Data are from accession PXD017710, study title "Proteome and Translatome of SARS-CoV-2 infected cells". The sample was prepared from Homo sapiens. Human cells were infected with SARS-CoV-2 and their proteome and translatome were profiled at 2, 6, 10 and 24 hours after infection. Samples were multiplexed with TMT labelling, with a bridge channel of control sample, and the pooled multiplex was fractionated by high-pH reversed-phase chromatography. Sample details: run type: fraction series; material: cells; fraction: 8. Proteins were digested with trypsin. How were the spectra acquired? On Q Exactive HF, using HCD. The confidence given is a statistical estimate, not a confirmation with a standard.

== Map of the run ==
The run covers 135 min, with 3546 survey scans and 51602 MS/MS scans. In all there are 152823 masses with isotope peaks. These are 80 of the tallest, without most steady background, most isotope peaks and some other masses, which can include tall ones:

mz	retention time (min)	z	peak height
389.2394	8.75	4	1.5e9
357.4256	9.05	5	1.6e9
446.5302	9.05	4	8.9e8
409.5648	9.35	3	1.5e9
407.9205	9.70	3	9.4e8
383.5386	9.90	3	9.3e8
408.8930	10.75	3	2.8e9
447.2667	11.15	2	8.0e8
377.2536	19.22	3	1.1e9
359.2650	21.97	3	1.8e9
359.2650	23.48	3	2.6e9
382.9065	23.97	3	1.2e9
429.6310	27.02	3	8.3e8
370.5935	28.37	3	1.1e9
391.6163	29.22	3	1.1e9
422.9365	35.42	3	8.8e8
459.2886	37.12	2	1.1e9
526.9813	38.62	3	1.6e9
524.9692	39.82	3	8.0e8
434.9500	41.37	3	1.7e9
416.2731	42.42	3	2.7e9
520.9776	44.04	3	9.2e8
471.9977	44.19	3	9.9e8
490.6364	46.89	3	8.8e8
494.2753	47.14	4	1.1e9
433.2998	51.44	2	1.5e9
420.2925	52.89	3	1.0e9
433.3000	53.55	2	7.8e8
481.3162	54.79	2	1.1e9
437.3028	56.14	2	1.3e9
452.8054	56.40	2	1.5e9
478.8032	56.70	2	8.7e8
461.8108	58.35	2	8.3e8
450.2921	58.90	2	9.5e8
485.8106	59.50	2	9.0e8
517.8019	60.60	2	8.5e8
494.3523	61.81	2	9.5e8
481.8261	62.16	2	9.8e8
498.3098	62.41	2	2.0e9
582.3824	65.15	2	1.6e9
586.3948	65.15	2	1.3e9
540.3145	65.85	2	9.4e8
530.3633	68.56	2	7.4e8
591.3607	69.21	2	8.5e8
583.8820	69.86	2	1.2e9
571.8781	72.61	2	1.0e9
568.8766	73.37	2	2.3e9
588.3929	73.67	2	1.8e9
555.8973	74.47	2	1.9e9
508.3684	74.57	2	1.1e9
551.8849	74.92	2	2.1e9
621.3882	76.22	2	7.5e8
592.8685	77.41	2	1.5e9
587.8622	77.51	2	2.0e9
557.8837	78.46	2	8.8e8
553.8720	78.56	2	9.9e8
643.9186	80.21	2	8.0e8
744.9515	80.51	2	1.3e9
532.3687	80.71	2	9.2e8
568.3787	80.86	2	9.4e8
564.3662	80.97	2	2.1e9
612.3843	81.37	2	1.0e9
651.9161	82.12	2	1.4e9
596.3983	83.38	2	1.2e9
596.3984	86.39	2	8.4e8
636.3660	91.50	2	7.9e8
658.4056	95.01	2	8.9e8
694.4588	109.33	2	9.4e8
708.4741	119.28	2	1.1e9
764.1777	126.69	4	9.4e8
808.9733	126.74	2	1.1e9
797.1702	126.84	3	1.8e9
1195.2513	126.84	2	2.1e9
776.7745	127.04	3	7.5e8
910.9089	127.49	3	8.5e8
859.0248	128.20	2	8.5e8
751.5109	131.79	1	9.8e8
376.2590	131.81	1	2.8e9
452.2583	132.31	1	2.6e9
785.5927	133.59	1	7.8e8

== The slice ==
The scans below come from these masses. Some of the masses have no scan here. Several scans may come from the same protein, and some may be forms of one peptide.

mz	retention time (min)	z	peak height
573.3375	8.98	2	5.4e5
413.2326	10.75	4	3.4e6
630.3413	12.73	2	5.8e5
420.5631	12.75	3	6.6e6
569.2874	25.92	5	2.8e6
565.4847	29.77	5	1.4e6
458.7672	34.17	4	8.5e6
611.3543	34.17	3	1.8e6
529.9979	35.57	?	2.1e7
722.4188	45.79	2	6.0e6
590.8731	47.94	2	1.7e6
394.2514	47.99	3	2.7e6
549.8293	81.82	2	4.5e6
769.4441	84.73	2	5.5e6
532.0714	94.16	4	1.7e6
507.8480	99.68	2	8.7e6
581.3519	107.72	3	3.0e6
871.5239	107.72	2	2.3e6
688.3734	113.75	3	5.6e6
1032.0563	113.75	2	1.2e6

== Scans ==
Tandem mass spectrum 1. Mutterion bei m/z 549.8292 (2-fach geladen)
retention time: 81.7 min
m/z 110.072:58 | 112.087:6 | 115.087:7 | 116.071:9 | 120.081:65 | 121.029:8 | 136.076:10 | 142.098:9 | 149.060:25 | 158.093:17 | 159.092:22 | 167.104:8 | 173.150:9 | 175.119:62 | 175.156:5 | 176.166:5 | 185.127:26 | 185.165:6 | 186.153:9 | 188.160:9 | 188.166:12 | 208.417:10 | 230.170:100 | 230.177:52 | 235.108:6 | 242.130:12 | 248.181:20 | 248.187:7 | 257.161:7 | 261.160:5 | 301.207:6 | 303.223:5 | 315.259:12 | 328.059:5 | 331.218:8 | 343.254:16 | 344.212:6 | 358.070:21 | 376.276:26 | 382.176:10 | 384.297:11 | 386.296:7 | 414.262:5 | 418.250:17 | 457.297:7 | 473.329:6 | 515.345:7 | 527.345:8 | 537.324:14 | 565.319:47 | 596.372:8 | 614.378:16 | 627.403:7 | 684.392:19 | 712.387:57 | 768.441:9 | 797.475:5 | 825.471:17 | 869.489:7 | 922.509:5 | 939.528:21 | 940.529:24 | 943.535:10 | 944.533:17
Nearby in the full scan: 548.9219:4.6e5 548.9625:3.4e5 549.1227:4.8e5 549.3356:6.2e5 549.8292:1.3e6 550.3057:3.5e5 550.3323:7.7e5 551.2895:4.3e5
First choice: (+229.16)-TSFFLVR [confident]
From: ATP-dependent RNA helicase DDX54 (DDX54, Q8TDD1)
Peak annotations: y1 = 175.119, y6 = 768.441, b1 = 331.218, b2 = 418.250, b3 = 565.319, b4 = 712.387, b5 = 825.471, y1-NH3 = 158.093, y2-NH3 = 257.161, a1 = 303.223, a3 = 537.324, a4 = 684.392, a5 = 797.475, SFF internal = 382.176, imm. R-NH3 = 112.087, imm. F = 120.081, whole tag = 230.170

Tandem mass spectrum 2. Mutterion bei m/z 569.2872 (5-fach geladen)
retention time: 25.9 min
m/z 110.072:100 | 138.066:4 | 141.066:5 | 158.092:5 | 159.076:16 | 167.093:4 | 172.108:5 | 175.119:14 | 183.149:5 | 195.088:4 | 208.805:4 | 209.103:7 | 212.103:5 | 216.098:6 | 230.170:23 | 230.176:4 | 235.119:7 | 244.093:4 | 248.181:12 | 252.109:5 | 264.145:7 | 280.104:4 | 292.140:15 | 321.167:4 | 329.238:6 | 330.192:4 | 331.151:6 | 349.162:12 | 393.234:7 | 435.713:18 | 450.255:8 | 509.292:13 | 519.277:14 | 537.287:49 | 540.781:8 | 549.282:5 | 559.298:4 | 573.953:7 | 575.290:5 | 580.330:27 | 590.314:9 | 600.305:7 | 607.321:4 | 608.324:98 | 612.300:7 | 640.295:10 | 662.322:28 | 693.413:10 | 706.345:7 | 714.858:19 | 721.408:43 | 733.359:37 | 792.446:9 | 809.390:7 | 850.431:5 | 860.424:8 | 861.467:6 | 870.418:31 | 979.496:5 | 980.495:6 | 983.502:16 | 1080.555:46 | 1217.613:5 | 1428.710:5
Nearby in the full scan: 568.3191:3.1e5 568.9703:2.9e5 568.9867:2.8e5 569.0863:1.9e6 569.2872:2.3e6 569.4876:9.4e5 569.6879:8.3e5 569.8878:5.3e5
First choice: (+229.16)-YGSALASAGDPGHPNHPLHASQNSAR picked at isotope +1 [confident]
From: E3 ubiquitin-protein ligase UBR5 (UBR5, O95071)
Peak annotations: y1 = 175.119, y5 = 575.290, y6 = 662.322, y7 = 733.359, y8 = 870.418, y8++ = 435.713, y9 = 983.502, y10 = 1080.555, y10++ = 540.781, y11 = 1217.613, y13 = 1428.710, y13++ = 714.858, y16++ = 860.424, y16+++ = 573.953, y17+++ = 612.300, b1 = 393.234, b2 = 450.255, b3 = 537.287, b4 = 608.324, b5 = 721.408, b6 = 792.446, y1-NH3 = 158.092, y11-H2O++ = 600.305, y13-NH3++ = 706.345, b3-H2O = 519.277, b4-H2O = 590.314, b7-H2O = 861.467, a3 = 509.292, a4 = 580.330, a5 = 693.413, SA-H2O internal = 141.066, SA internal = 159.076, GH-CO internal = 167.093, GH internal = 195.088, HA internal = 209.103, PN internal = 212.103, SQ internal = 216.098, HP internal = 235.119, AGD internal = 244.093, NH internal = 252.109, PGH internal = 292.140, HPN internal = 349.162, PNHPL internal = 559.298, PGHPNH internal = 640.295, imm. H = 110.072, whole tag = 230.170

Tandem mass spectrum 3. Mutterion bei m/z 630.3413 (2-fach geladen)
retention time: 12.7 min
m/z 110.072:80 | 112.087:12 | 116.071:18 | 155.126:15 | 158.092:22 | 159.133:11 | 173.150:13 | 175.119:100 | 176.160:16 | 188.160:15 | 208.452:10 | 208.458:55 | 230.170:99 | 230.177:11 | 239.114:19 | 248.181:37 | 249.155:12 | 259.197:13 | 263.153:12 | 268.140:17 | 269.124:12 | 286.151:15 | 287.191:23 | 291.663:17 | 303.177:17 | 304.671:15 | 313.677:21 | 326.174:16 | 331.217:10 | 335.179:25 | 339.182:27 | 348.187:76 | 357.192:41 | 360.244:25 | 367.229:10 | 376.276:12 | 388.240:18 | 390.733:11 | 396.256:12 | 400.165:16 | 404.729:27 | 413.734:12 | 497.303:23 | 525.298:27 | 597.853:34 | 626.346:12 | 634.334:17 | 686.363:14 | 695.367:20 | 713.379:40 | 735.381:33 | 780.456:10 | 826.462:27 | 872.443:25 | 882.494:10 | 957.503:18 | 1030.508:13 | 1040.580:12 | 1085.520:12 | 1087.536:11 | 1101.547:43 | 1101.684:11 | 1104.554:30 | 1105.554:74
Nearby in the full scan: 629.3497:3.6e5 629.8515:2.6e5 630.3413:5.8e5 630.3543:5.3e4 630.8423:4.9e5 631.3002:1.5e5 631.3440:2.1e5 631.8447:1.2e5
First choice: (+229.16)-GTHTSLMQR [confident]
From: E3 ubiquitin-protein ligase UBR5 (UBR5, O95071)
Peak annotations: y1 = 175.119, y2 = 303.177, y5 = 634.334, y6 = 735.381, y7 = 872.443, b1 = 287.191, b2 = 388.240, b3 = 525.298, b4 = 626.346, b4++ = 313.677, b5 = 713.379, b5++ = 357.192, b6 = 826.462, b6++ = 413.734, b7 = 957.503, y1-NH3 = 158.092, y2-NH3 = 286.151, b4-H2O++ = 304.671, b5-H2O = 695.367, b5-H2O++ = 348.187, b6-H2O++ = 404.729, a1 = 259.197, a2 = 360.244, a3 = 497.303, TH internal = 239.114, imm. H = 110.072, imm. R-NH3 = 112.087, whole tag = 230.170

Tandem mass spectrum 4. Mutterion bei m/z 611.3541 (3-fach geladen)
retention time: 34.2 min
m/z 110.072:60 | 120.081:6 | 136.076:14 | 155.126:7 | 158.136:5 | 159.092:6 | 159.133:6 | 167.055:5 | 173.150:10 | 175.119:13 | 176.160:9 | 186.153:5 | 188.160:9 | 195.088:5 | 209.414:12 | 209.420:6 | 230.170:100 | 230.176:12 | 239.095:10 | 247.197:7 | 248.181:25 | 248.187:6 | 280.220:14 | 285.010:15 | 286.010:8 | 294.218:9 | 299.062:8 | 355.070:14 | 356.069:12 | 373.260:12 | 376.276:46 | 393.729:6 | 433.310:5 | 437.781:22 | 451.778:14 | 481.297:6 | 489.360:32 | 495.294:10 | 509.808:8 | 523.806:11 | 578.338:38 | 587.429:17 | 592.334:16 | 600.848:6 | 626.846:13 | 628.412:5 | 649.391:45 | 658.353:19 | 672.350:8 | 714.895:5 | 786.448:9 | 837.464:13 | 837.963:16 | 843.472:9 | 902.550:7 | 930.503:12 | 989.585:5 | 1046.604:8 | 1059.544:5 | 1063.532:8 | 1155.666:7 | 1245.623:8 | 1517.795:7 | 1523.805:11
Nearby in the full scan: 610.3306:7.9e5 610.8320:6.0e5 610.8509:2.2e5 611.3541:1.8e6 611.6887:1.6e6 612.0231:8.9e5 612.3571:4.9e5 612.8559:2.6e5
First choice: (+229.16)-K(+229.16)WESGHC(+57.02)LK(+229.16) [confident]
From: Deoxyribonuclease TATDN1 (TATDN1, Q6P1N9)
Peak annotations: y1 = 376.276, y2 = 489.360, y3 = 649.391, y4 = 786.448, y4++ = 393.729, y5 = 843.472, y6 = 930.503, y7 = 1059.544, y8 = 1245.623, b1 = 587.429, b1++ = 294.218, b3 = 902.550, b3++ = 451.778, b4 = 989.585, b4++ = 495.294, b5 = 1046.604, b5++ = 523.806, b6++ = 592.334, b7++ = 672.350, imm. H = 110.072, imm. W = 159.092, whole tag = 230.170

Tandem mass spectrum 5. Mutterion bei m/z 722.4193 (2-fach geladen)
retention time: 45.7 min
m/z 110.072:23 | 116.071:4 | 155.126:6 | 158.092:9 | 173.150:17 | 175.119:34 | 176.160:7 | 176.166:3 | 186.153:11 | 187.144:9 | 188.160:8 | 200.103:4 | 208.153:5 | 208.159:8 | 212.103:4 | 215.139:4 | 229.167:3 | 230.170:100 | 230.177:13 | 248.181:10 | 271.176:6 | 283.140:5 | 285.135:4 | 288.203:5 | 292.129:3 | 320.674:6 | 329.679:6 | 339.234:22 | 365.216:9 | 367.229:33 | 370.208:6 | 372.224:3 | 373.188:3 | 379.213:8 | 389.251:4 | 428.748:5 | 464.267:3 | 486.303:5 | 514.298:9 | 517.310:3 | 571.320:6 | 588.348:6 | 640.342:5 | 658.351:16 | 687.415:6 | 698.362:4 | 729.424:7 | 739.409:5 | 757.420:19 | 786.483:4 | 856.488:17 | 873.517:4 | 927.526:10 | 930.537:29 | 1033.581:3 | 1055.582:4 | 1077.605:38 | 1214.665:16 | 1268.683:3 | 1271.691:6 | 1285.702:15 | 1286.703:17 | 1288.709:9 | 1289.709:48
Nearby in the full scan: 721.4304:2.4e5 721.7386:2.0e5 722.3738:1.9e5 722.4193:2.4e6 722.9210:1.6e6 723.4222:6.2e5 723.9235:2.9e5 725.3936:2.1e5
First choice: (+229.16)-HFGSVVAQTIR [confident]
From: FAS-associated factor 1 (FAF1, Q9UNN5)
Peak annotations: y1 = 175.119, y2 = 288.203, y3 = 389.251, y4 = 517.310, y5 = 588.348, y6 = 687.415, y7 = 786.483, y8 = 873.517, y9 = 930.537, y10 = 1077.605, b1 = 367.229, b2 = 514.298, b3 = 571.320, b4 = 658.351, b5 = 757.420, b5++ = 379.213, b6 = 856.488, b6++ = 428.748, b7 = 927.526, b7++ = 464.267, b8 = 1055.582, y1-NH3 = 158.092, y2-NH3 = 271.176, y3-NH3 = 372.224, b4-H2O = 640.342, b5-H2O = 739.409, b5-H2O++ = 370.208, a1 = 339.234, a2 = 486.303, a5 = 729.424, TI-CO internal = 187.144, AQ internal = 200.103, TI internal = 215.139, FGS internal = 292.129, imm. H = 110.072, whole tag = 230.170

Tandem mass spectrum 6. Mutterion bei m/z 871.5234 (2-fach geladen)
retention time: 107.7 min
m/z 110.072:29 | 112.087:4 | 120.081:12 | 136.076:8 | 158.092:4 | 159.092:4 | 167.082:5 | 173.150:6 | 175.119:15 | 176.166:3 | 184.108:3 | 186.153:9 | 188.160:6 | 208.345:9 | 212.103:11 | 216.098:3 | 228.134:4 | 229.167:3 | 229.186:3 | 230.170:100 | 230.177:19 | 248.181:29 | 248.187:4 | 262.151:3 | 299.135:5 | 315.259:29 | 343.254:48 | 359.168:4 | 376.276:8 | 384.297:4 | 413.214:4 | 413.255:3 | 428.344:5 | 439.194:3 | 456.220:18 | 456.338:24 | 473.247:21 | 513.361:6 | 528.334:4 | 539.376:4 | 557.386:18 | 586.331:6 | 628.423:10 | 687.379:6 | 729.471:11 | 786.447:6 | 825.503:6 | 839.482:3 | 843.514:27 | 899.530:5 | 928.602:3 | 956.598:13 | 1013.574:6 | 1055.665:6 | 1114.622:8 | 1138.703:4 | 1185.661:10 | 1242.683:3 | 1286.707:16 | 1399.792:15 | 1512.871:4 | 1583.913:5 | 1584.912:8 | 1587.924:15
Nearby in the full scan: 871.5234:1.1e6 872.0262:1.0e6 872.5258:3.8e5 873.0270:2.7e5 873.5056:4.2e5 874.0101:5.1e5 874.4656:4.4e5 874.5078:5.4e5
First choice: (+229.16)-LLTATNLVTLPNSR [confident]
From: E3 ubiquitin-protein ligase UBR5 (UBR5, O95071)
Peak annotations: y1 = 175.119, y2 = 262.151, y4 = 473.247, y5 = 586.331, y6 = 687.379, y7 = 786.447, y8 = 899.530, y9 = 1013.574, y10 = 1114.622, y11 = 1185.661, y12 = 1286.707, y13 = 1399.792, b1 = 343.254, b2 = 456.338, b3 = 557.386, b4 = 628.423, b5 = 729.471, b6 = 843.514, b7 = 956.598, b8 = 1055.665, y1-NH3 = 158.092, y3-NH3 = 359.168, y4-NH3 = 456.220, b3-H2O = 539.376, b6-H2O = 825.503, b9-H2O = 1138.703, a1 = 315.259, a2 = 428.344, a7 = 928.602, PN-CO internal = 184.108, PN internal = 212.103, TN internal = 216.098, NL internal = 228.134, PNS internal = 299.135, imm. R-NH3 = 112.087, whole tag = 230.170

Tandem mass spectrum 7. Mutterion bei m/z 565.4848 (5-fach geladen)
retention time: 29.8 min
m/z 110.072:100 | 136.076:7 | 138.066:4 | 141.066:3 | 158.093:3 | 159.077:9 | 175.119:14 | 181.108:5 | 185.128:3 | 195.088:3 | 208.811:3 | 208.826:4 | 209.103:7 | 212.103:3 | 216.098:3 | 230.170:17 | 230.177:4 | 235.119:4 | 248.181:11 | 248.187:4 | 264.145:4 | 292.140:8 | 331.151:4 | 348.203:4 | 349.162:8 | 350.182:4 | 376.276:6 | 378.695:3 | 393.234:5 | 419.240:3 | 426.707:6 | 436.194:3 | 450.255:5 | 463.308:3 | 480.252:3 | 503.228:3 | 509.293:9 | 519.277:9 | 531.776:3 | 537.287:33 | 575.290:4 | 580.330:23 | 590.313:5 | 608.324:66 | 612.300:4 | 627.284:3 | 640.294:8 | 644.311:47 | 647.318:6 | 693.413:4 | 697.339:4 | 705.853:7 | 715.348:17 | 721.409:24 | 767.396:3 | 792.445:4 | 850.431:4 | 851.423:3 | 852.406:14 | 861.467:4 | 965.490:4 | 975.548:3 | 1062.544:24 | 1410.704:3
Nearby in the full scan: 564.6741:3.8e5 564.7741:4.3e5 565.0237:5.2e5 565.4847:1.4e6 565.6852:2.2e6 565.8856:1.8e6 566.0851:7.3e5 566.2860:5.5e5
First choice: (+229.16)-YGSALASAGDPGHPNHPLHAS(-18.01)QNSAR [probable]
From: E3 ubiquitin-protein ligase UBR5 (UBR5, O95071)
Peak annotations: y1 = 175.119, y5 = 575.290, y6 = 644.311, y7 = 715.348, y8 = 852.406, y8++ = 426.707, y9 = 965.490, y10 = 1062.544, y10++ = 531.776, y13 = 1410.704, y13++ = 705.853, y16++ = 851.423, b1 = 393.234, b2 = 450.255, b3 = 537.287, b4 = 608.324, b5 = 721.409, b6 = 792.445, y1-NH3 = 158.093, y6-NH3 = 627.284, y7-H2O = 697.339, b3-H2O = 519.277, b4-H2O = 590.313, b7-H2O = 861.467, a3 = 509.293, a4 = 580.330, a5 = 693.413, AS(-18.01) internal = 141.066, SA internal = 159.077, HA-CO internal = 181.108, AL internal = 185.128, GH internal = 195.088, HA internal = 209.103, PN internal = 212.103, GSA internal = 216.098, HP internal = 235.119, PGH internal = 292.140, HPL internal = 348.203, HPN internal = 349.162, PLHA internal = 419.240, PGHPNH internal = 640.294, imm. H = 110.072, imm. Y = 136.076, whole tag = 230.170

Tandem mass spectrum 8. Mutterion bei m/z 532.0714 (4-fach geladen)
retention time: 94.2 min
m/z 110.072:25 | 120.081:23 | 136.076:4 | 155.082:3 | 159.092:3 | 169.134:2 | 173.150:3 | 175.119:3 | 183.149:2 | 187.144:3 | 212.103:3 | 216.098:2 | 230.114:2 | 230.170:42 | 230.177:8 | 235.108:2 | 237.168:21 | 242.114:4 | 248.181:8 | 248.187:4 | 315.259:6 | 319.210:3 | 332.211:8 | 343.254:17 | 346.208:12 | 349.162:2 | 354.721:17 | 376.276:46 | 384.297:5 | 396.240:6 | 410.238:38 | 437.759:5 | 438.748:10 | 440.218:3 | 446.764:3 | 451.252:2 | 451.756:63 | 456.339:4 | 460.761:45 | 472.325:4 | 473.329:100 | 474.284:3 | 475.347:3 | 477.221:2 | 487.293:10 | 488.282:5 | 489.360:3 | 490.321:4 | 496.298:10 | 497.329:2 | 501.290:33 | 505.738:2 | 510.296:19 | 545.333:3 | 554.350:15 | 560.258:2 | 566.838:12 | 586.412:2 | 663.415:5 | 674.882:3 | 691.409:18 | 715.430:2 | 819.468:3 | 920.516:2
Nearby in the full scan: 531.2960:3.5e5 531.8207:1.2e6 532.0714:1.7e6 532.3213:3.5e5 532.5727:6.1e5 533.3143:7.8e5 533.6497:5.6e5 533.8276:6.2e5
First choice: (+229.16)-LPGGHQTVLFSATLPK(+229.16) picked at isotope +1 [confident]
From: ATP-dependent RNA helicase DDX54 (DDX54, Q8TDD1)
Peak annotations: y1 = 376.276, y2 = 473.329, y2++ = 237.168, y3 = 586.412, b1 = 343.254, b3 = 497.329, b4 = 554.350, b5 = 691.409, b5++ = 346.208, b6 = 819.468, b6++ = 410.238, b7 = 920.516, b7++ = 460.761, b8++ = 510.296, b9++ = 566.838, b7-H2O++ = 451.756, b8-H2O++ = 501.290, b11-H2O++ = 674.882, a1 = 315.259, a5 = 663.415, PG internal = 155.082, PGG internal = 212.103, QT internal = 230.114, FS internal = 235.108, PGGH internal = 349.162, PGGHQ internal = 477.221, imm. H = 110.072, imm. F = 120.081, whole tag = 230.170

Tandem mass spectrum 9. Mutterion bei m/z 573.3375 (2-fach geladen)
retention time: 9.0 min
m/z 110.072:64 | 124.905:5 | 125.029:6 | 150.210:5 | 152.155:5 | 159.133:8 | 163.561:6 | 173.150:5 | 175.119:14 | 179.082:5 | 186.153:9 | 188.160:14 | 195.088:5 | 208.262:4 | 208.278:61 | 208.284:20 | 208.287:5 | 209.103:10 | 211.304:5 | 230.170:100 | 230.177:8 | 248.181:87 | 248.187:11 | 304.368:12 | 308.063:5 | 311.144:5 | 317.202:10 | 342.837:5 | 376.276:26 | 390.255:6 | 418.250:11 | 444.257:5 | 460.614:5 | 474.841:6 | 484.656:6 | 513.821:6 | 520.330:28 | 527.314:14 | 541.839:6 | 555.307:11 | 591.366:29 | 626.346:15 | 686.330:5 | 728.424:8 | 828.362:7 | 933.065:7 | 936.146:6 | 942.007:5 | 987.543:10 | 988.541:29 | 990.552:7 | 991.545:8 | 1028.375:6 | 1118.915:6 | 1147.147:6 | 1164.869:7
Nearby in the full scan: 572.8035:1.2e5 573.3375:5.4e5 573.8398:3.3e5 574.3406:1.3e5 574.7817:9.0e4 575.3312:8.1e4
First choice: (+229.16)-STHAGSK(+229.16) [probable]
From: Deoxyribonuclease TATDN1 (TATDN1, Q6P1N9)
Peak annotations: y1 = 376.276, y3 = 520.330, y4 = 591.366, y5 = 728.424, b1 = 317.202, b2 = 418.250, b3 = 555.307, b4 = 626.346, a2 = 390.255, a3 = 527.314, imm. H = 110.072, whole tag = 230.170

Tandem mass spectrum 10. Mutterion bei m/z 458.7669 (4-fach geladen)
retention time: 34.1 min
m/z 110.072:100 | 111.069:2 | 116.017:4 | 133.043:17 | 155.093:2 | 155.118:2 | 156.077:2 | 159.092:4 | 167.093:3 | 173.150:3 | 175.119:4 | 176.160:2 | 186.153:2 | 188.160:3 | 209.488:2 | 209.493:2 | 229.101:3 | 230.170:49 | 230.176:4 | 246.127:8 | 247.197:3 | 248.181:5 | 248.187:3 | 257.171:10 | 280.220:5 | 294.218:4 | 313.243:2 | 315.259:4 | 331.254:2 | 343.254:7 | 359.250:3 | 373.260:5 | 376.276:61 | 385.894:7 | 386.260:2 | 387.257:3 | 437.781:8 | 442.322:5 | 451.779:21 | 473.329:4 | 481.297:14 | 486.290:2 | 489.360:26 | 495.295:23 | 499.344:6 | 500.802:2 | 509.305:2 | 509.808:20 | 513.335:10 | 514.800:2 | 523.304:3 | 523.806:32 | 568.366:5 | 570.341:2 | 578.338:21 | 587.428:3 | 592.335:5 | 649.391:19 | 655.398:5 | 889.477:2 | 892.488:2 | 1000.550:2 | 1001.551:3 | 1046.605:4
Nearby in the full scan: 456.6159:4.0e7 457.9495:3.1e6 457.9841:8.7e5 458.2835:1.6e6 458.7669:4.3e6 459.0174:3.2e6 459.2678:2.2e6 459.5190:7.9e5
Same neutral mass as scan 4, in a different charge state and at about the same time. Shared peaks include scan 4's b3++, b4++, b5, b5++, b6++, y1, y2 and y3.
First choice: (+229.16)-K(+229.16)WESGHC(+57.02)LK(+229.16) [confident]
From: Deoxyribonuclease TATDN1 (TATDN1, Q6P1N9)
Peak annotations: y1 = 376.276, y2 = 489.360, y3 = 649.391, b1 = 587.428, b1++ = 294.218, b2++ = 387.257, b3++ = 451.779, b4++ = 495.295, b5 = 1046.605, b5++ = 523.806, b6++ = 592.335, y1-NH3 = 359.250, b4-H2O++ = 486.290, b5-H2O++ = 514.800, imm. H = 110.072, imm. C(cam) = 133.043, imm. W = 159.092, whole tag = 230.170

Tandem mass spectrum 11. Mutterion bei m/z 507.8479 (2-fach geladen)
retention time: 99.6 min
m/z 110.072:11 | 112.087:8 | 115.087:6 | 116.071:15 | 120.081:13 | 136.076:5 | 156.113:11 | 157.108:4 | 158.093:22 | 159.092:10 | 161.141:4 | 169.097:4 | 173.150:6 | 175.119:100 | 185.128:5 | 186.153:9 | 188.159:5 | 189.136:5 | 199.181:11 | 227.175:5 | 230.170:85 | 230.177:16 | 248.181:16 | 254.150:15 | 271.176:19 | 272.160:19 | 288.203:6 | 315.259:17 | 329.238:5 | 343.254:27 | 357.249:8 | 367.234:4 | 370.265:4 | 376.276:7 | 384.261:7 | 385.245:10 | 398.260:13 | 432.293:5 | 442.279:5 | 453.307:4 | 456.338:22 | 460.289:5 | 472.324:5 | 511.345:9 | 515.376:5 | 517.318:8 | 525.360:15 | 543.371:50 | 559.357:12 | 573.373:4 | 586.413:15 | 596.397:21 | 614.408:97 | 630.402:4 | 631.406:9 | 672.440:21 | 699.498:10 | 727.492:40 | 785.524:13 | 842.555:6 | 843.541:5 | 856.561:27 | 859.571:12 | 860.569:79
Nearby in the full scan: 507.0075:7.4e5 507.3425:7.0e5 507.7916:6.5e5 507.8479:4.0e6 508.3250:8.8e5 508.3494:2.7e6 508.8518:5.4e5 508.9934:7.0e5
First choice: (+229.16)-LLSALIR [likely]; else (+229.16)-LLSAILR [unlikely]
From: Rap1 GTPase-GDP dissociation stimulator 1 (RAP1GDS1, P52306) (or a close relative)
Peak annotations under the best match: y1 = 175.119, y2 = 288.203, y4 = 472.324, y5 = 559.357, y6 = 672.440, b1 = 343.254, b2 = 456.338, b3 = 543.371, b4 = 614.408, b5 = 727.492, y1-H2O = 157.108, y1-NH3 = 158.093, y2-NH3 = 271.176, y3-NH3 = 384.261, b3-H2O = 525.360, b4-H2O = 596.397, a1 = 315.259, a3 = 515.376, a4 = 586.413, a5 = 699.498, AL internal = 185.128, LI-CO internal = 199.181, LI internal = 227.175, LSA-H2O internal = 254.150, LSA internal = 272.160, LSAL internal = 385.245, imm. R-NH3 = 112.087, whole tag = 230.170

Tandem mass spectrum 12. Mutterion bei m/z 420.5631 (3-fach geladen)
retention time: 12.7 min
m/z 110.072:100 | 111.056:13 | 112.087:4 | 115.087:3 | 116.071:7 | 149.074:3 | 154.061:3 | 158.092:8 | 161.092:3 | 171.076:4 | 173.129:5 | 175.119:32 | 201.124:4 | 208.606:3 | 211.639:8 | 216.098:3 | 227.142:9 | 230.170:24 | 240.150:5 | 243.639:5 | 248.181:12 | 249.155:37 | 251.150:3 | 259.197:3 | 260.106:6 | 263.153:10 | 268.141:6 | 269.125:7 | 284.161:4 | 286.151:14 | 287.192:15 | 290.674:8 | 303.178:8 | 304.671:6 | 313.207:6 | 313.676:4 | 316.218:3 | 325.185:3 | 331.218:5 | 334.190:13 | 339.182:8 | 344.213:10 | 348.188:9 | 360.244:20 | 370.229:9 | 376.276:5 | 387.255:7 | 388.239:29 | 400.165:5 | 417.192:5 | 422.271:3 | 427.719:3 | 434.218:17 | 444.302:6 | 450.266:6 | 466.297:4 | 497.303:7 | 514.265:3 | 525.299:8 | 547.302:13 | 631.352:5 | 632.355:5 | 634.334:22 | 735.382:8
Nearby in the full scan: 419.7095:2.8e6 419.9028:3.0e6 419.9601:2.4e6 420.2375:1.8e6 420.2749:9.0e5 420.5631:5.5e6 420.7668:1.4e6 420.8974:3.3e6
The same neutral mass as scan 3, at another charge and at about the same time. Shared peaks include scan 3's b1, b2, b3, b4++, y1, y2, y5 and y6.
First choice: (+229.16)-GTHTSLMQR [confident]
From: E3 ubiquitin-protein ligase UBR5 (UBR5, O95071)
Peak annotations: y1 = 175.119, y2 = 303.178, y3 = 434.218, y4 = 547.302, y5 = 634.334, y6 = 735.382, b1 = 287.192, b2 = 388.239, b3 = 525.299, b3++ = 263.153, b4++ = 313.676, y1-NH3 = 158.092, y2-NH3 = 286.151, y3-NH3 = 417.192, y7-H2O++ = 427.719, b2-H2O = 370.229, b4-H2O++ = 304.671, b5-H2O++ = 348.188, a1 = 259.197, a2 = 360.244, a3 = 497.303, SL-CO internal = 173.129, SL internal = 201.124, MQ internal = 260.106, imm. H = 110.072, imm. R-NH3 = 112.087, whole tag = 230.170

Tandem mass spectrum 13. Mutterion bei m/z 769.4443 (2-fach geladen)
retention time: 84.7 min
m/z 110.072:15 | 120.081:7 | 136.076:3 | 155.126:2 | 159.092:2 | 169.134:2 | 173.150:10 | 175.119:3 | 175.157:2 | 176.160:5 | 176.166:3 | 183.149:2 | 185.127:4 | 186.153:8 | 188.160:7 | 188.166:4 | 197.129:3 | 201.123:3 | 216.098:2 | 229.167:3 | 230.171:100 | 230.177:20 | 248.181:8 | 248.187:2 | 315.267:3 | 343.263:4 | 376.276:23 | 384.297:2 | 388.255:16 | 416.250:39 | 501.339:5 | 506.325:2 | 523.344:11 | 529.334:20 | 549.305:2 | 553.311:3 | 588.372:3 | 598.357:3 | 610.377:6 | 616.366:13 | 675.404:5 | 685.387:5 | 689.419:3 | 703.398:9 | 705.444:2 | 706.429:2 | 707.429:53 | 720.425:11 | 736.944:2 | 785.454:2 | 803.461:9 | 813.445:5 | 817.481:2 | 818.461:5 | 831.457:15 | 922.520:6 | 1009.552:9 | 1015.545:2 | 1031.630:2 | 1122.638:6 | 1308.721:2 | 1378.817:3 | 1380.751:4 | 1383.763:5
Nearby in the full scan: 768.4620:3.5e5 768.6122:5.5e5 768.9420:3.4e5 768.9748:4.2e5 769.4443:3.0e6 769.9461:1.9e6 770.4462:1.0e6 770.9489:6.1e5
First choice: (+229.16)-WLSSQPSFK(+229.16) [confident]
From: Cyclin-T1 (CCNT1, O60563)
Peak annotations: y1 = 376.276, y2 = 523.344, y3 = 610.377, y4 = 707.429, y6 = 922.520, y7 = 1009.552, y8 = 1122.638, b1 = 416.250, b2 = 529.334, b3 = 616.366, b4 = 703.398, b5 = 831.457, b7 = 1015.545, y4-H2O = 689.419, y5-H2O = 817.481, y5-NH3 = 818.461, y8-NH3++ = 553.311, b3-H2O = 598.357, b4-H2O = 685.387, b5-H2O = 813.445, a1 = 388.255, a2 = 501.339, a3 = 588.372, a4 = 675.404, a5 = 803.461, LS internal = 201.123, SQ internal = 216.098, imm. F = 120.081, imm. W = 159.092, whole tag = 230.171

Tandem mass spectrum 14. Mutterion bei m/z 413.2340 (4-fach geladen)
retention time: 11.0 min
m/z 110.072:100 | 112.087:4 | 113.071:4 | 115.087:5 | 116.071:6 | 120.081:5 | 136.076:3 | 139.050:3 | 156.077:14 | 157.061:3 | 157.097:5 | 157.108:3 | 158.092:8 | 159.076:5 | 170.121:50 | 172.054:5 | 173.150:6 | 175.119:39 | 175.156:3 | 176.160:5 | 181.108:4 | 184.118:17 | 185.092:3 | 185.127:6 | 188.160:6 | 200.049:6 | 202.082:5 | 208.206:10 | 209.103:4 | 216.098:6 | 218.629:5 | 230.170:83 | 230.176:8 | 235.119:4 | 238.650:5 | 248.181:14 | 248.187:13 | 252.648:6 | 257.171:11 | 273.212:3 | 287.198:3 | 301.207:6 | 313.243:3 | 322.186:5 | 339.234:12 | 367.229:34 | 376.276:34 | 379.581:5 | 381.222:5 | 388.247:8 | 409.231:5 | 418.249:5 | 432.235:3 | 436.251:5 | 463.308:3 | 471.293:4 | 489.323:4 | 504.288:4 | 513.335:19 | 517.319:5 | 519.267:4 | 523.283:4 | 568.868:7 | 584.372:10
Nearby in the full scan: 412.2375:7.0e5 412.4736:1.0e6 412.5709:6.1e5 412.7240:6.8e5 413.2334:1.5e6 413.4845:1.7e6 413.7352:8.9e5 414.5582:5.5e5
First choice: (+229.16)-HS(-18.01)SQTSNLAHK(+229.16) [likely]; else (+229.16)-HSSQTS(-18.01)NLAHK(+229.16) [unlikely]; else (+229.16)-HSS(-18.01)QTSNLAHK(+229.16) [unlikely]
From: Cyclin-T1 (CCNT1, O60563)
Peak annotations under the best match: y1 = 376.276, y2 = 513.335, y2++ = 257.171, y3 = 584.372, b1 = 367.229, b1++ = 184.118, b2 = 436.251, b2++ = 218.629, b3 = 523.283, a1 = 339.234, LAH internal = 322.186, imm. H = 110.072, whole tag = 230.170

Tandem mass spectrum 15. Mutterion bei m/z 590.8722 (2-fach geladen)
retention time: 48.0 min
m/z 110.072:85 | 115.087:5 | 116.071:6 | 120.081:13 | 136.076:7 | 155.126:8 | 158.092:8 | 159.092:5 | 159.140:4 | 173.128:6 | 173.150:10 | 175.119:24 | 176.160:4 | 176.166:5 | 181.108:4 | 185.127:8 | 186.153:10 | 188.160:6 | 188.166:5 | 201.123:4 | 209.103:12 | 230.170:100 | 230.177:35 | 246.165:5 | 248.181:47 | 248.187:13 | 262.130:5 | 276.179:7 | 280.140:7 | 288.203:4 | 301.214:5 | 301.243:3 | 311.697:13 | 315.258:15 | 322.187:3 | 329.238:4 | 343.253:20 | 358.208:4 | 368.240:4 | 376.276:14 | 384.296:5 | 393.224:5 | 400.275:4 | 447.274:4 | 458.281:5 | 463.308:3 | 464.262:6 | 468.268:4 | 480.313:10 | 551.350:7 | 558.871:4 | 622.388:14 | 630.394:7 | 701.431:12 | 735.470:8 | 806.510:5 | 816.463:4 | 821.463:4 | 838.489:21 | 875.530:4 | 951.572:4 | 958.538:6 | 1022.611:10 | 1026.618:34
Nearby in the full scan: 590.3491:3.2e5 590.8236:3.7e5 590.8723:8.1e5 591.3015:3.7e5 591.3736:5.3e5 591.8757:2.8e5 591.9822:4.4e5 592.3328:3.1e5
First choice: (+229.16)-IHAALASLR [confident]
From: Tetratricopeptide repeat protein 39C (TTC39C, Q8N584)
Peak annotations: y1 = 175.119, y2 = 288.203, y6 = 630.394, y7 = 701.431, y8 = 838.489, b1 = 343.253, b2 = 480.313, b3 = 551.350, b4 = 622.388, b4++ = 311.697, b5 = 735.470, b5++ = 368.240, b6 = 806.510, b7++ = 447.274, y1-NH3 = 158.092, y3-NH3 = 358.208, y8-NH3 = 821.463, b7-H2O = 875.530, a1 = 315.258, HAA internal = 280.140, HAAL internal = 393.224, imm. H = 110.072, whole tag = 230.170

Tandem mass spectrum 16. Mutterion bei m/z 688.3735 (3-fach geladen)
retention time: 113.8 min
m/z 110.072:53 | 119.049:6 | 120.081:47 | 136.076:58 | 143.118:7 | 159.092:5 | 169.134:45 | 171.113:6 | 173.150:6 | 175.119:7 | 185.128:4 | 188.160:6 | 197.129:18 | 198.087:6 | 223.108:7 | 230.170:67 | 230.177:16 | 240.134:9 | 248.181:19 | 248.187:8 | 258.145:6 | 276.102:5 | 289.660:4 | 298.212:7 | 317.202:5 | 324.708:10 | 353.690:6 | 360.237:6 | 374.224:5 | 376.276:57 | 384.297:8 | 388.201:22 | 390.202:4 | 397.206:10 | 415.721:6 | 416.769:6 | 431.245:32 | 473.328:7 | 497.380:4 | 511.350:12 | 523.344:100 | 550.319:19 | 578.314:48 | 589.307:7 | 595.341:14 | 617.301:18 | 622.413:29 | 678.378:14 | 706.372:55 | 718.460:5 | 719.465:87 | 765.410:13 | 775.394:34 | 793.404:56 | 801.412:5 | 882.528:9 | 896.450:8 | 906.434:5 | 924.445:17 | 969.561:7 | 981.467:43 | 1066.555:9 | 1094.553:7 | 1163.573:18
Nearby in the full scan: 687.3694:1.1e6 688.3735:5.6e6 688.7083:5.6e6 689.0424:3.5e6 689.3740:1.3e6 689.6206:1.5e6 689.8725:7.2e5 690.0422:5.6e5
First choice: (+229.16)-SGGFQSMGLSYPVFK(+229.16) [confident]
From: ATP-dependent RNA helicase DDX54 (DDX54, Q8TDD1)
Peak annotations: y1 = 376.276, y2 = 523.344, y3 = 622.413, y4 = 719.465, y4++ = 360.237, y5 = 882.528, y6 = 969.561, b1 = 317.202, b2 = 374.224, b3 = 431.245, b4 = 578.314, b5 = 706.372, b6 = 793.404, b7 = 924.445, b8 = 981.467, b9 = 1094.553, b6-H2O = 775.394, b7-H2O = 906.434, b10-H2O = 1163.573, a4 = 550.319, a5 = 678.378, a6 = 765.410, a7 = 896.450, a9 = 1066.555, GL-CO internal = 143.118, PV-CO internal = 169.134, GL internal = 171.113, PV internal = 197.129, GLS-H2O internal = 240.134, GLS internal = 258.145, SMG internal = 276.102, imm. F = 120.081, imm. Y = 136.076, whole tag = 230.170

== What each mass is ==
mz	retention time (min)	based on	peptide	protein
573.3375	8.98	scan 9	(+229.16)-STHAGSK(+229.16)	TATDN1
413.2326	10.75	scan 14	(+229.16)-HS(-18.01)SQTSNLAHK(+229.16) (site uncertain)	CCNT1
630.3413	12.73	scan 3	(+229.16)-GTHTSLMQR	UBR5
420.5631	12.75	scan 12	(+229.16)-GTHTSLMQR	UBR5
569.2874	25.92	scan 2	(+229.16)-YGSALASAGDPGHPNHPLHASQNSAR picked at isotope +1	UBR5
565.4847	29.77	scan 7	(+229.16)-YGSALASAGDPGHPNHPLHAS(-18.01)QNSAR	UBR5
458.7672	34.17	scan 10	(+229.16)-K(+229.16)WESGHC(+57.02)LK(+229.16)	TATDN1
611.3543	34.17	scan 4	(+229.16)-K(+229.16)WESGHC(+57.02)LK(+229.16)	TATDN1
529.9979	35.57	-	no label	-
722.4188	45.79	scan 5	(+229.16)-HFGSVVAQTIR	FAF1
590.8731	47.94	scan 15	(+229.16)-IHAALASLR	TTC39C
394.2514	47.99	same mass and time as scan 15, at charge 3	(+229.16)-IHAALASLR	TTC39C
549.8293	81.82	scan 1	(+229.16)-TSFFLVR	DDX54
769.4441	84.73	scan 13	(+229.16)-WLSSQPSFK(+229.16)	CCNT1
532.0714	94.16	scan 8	(+229.16)-LPGGHQTVLFSATLPK(+229.16) picked at isotope +1	DDX54
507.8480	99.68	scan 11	(+229.16)-LLSALIR (I or L uncertain)	RAP1GDS1 (or a close relative)
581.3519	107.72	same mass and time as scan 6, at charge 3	(+229.16)-LLTATNLVTLPNSR	UBR5
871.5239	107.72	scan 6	(+229.16)-LLTATNLVTLPNSR	UBR5
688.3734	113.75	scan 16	(+229.16)-SGGFQSMGLSYPVFK(+229.16)	DDX54
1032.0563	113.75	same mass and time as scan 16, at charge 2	(+229.16)-SGGFQSMGLSYPVFK(+229.16)	DDX54

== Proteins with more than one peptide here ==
- Scans 1, 8 and 16: 3 peptides of ATP-dependent RNA helicase DDX54 (DDX54, Q8TDD1). These scans cover residues 95-109, 268-283 and 313-319 of its 881 residues.
- Scans 2, 3, 6, 7 and 12: 3 peptides of E3 ubiquitin-protein ligase UBR5 (UBR5, O95071). These scans cover residues 1258-1271, 1855-1880 and 2321-2329 of its 2799 residues.
- Scans 4, 9 and 10: 2 peptides of Deoxyribonuclease TATDN1 (TATDN1, Q6P1N9). These scans cover residues 230-236 and 247-255 of its 297 residues.
- Scans 13 and 14: 2 peptides of Cyclin-T1 (CCNT1, O60563). These scans cover residues 334-342 and 547-557 of its 726 residues.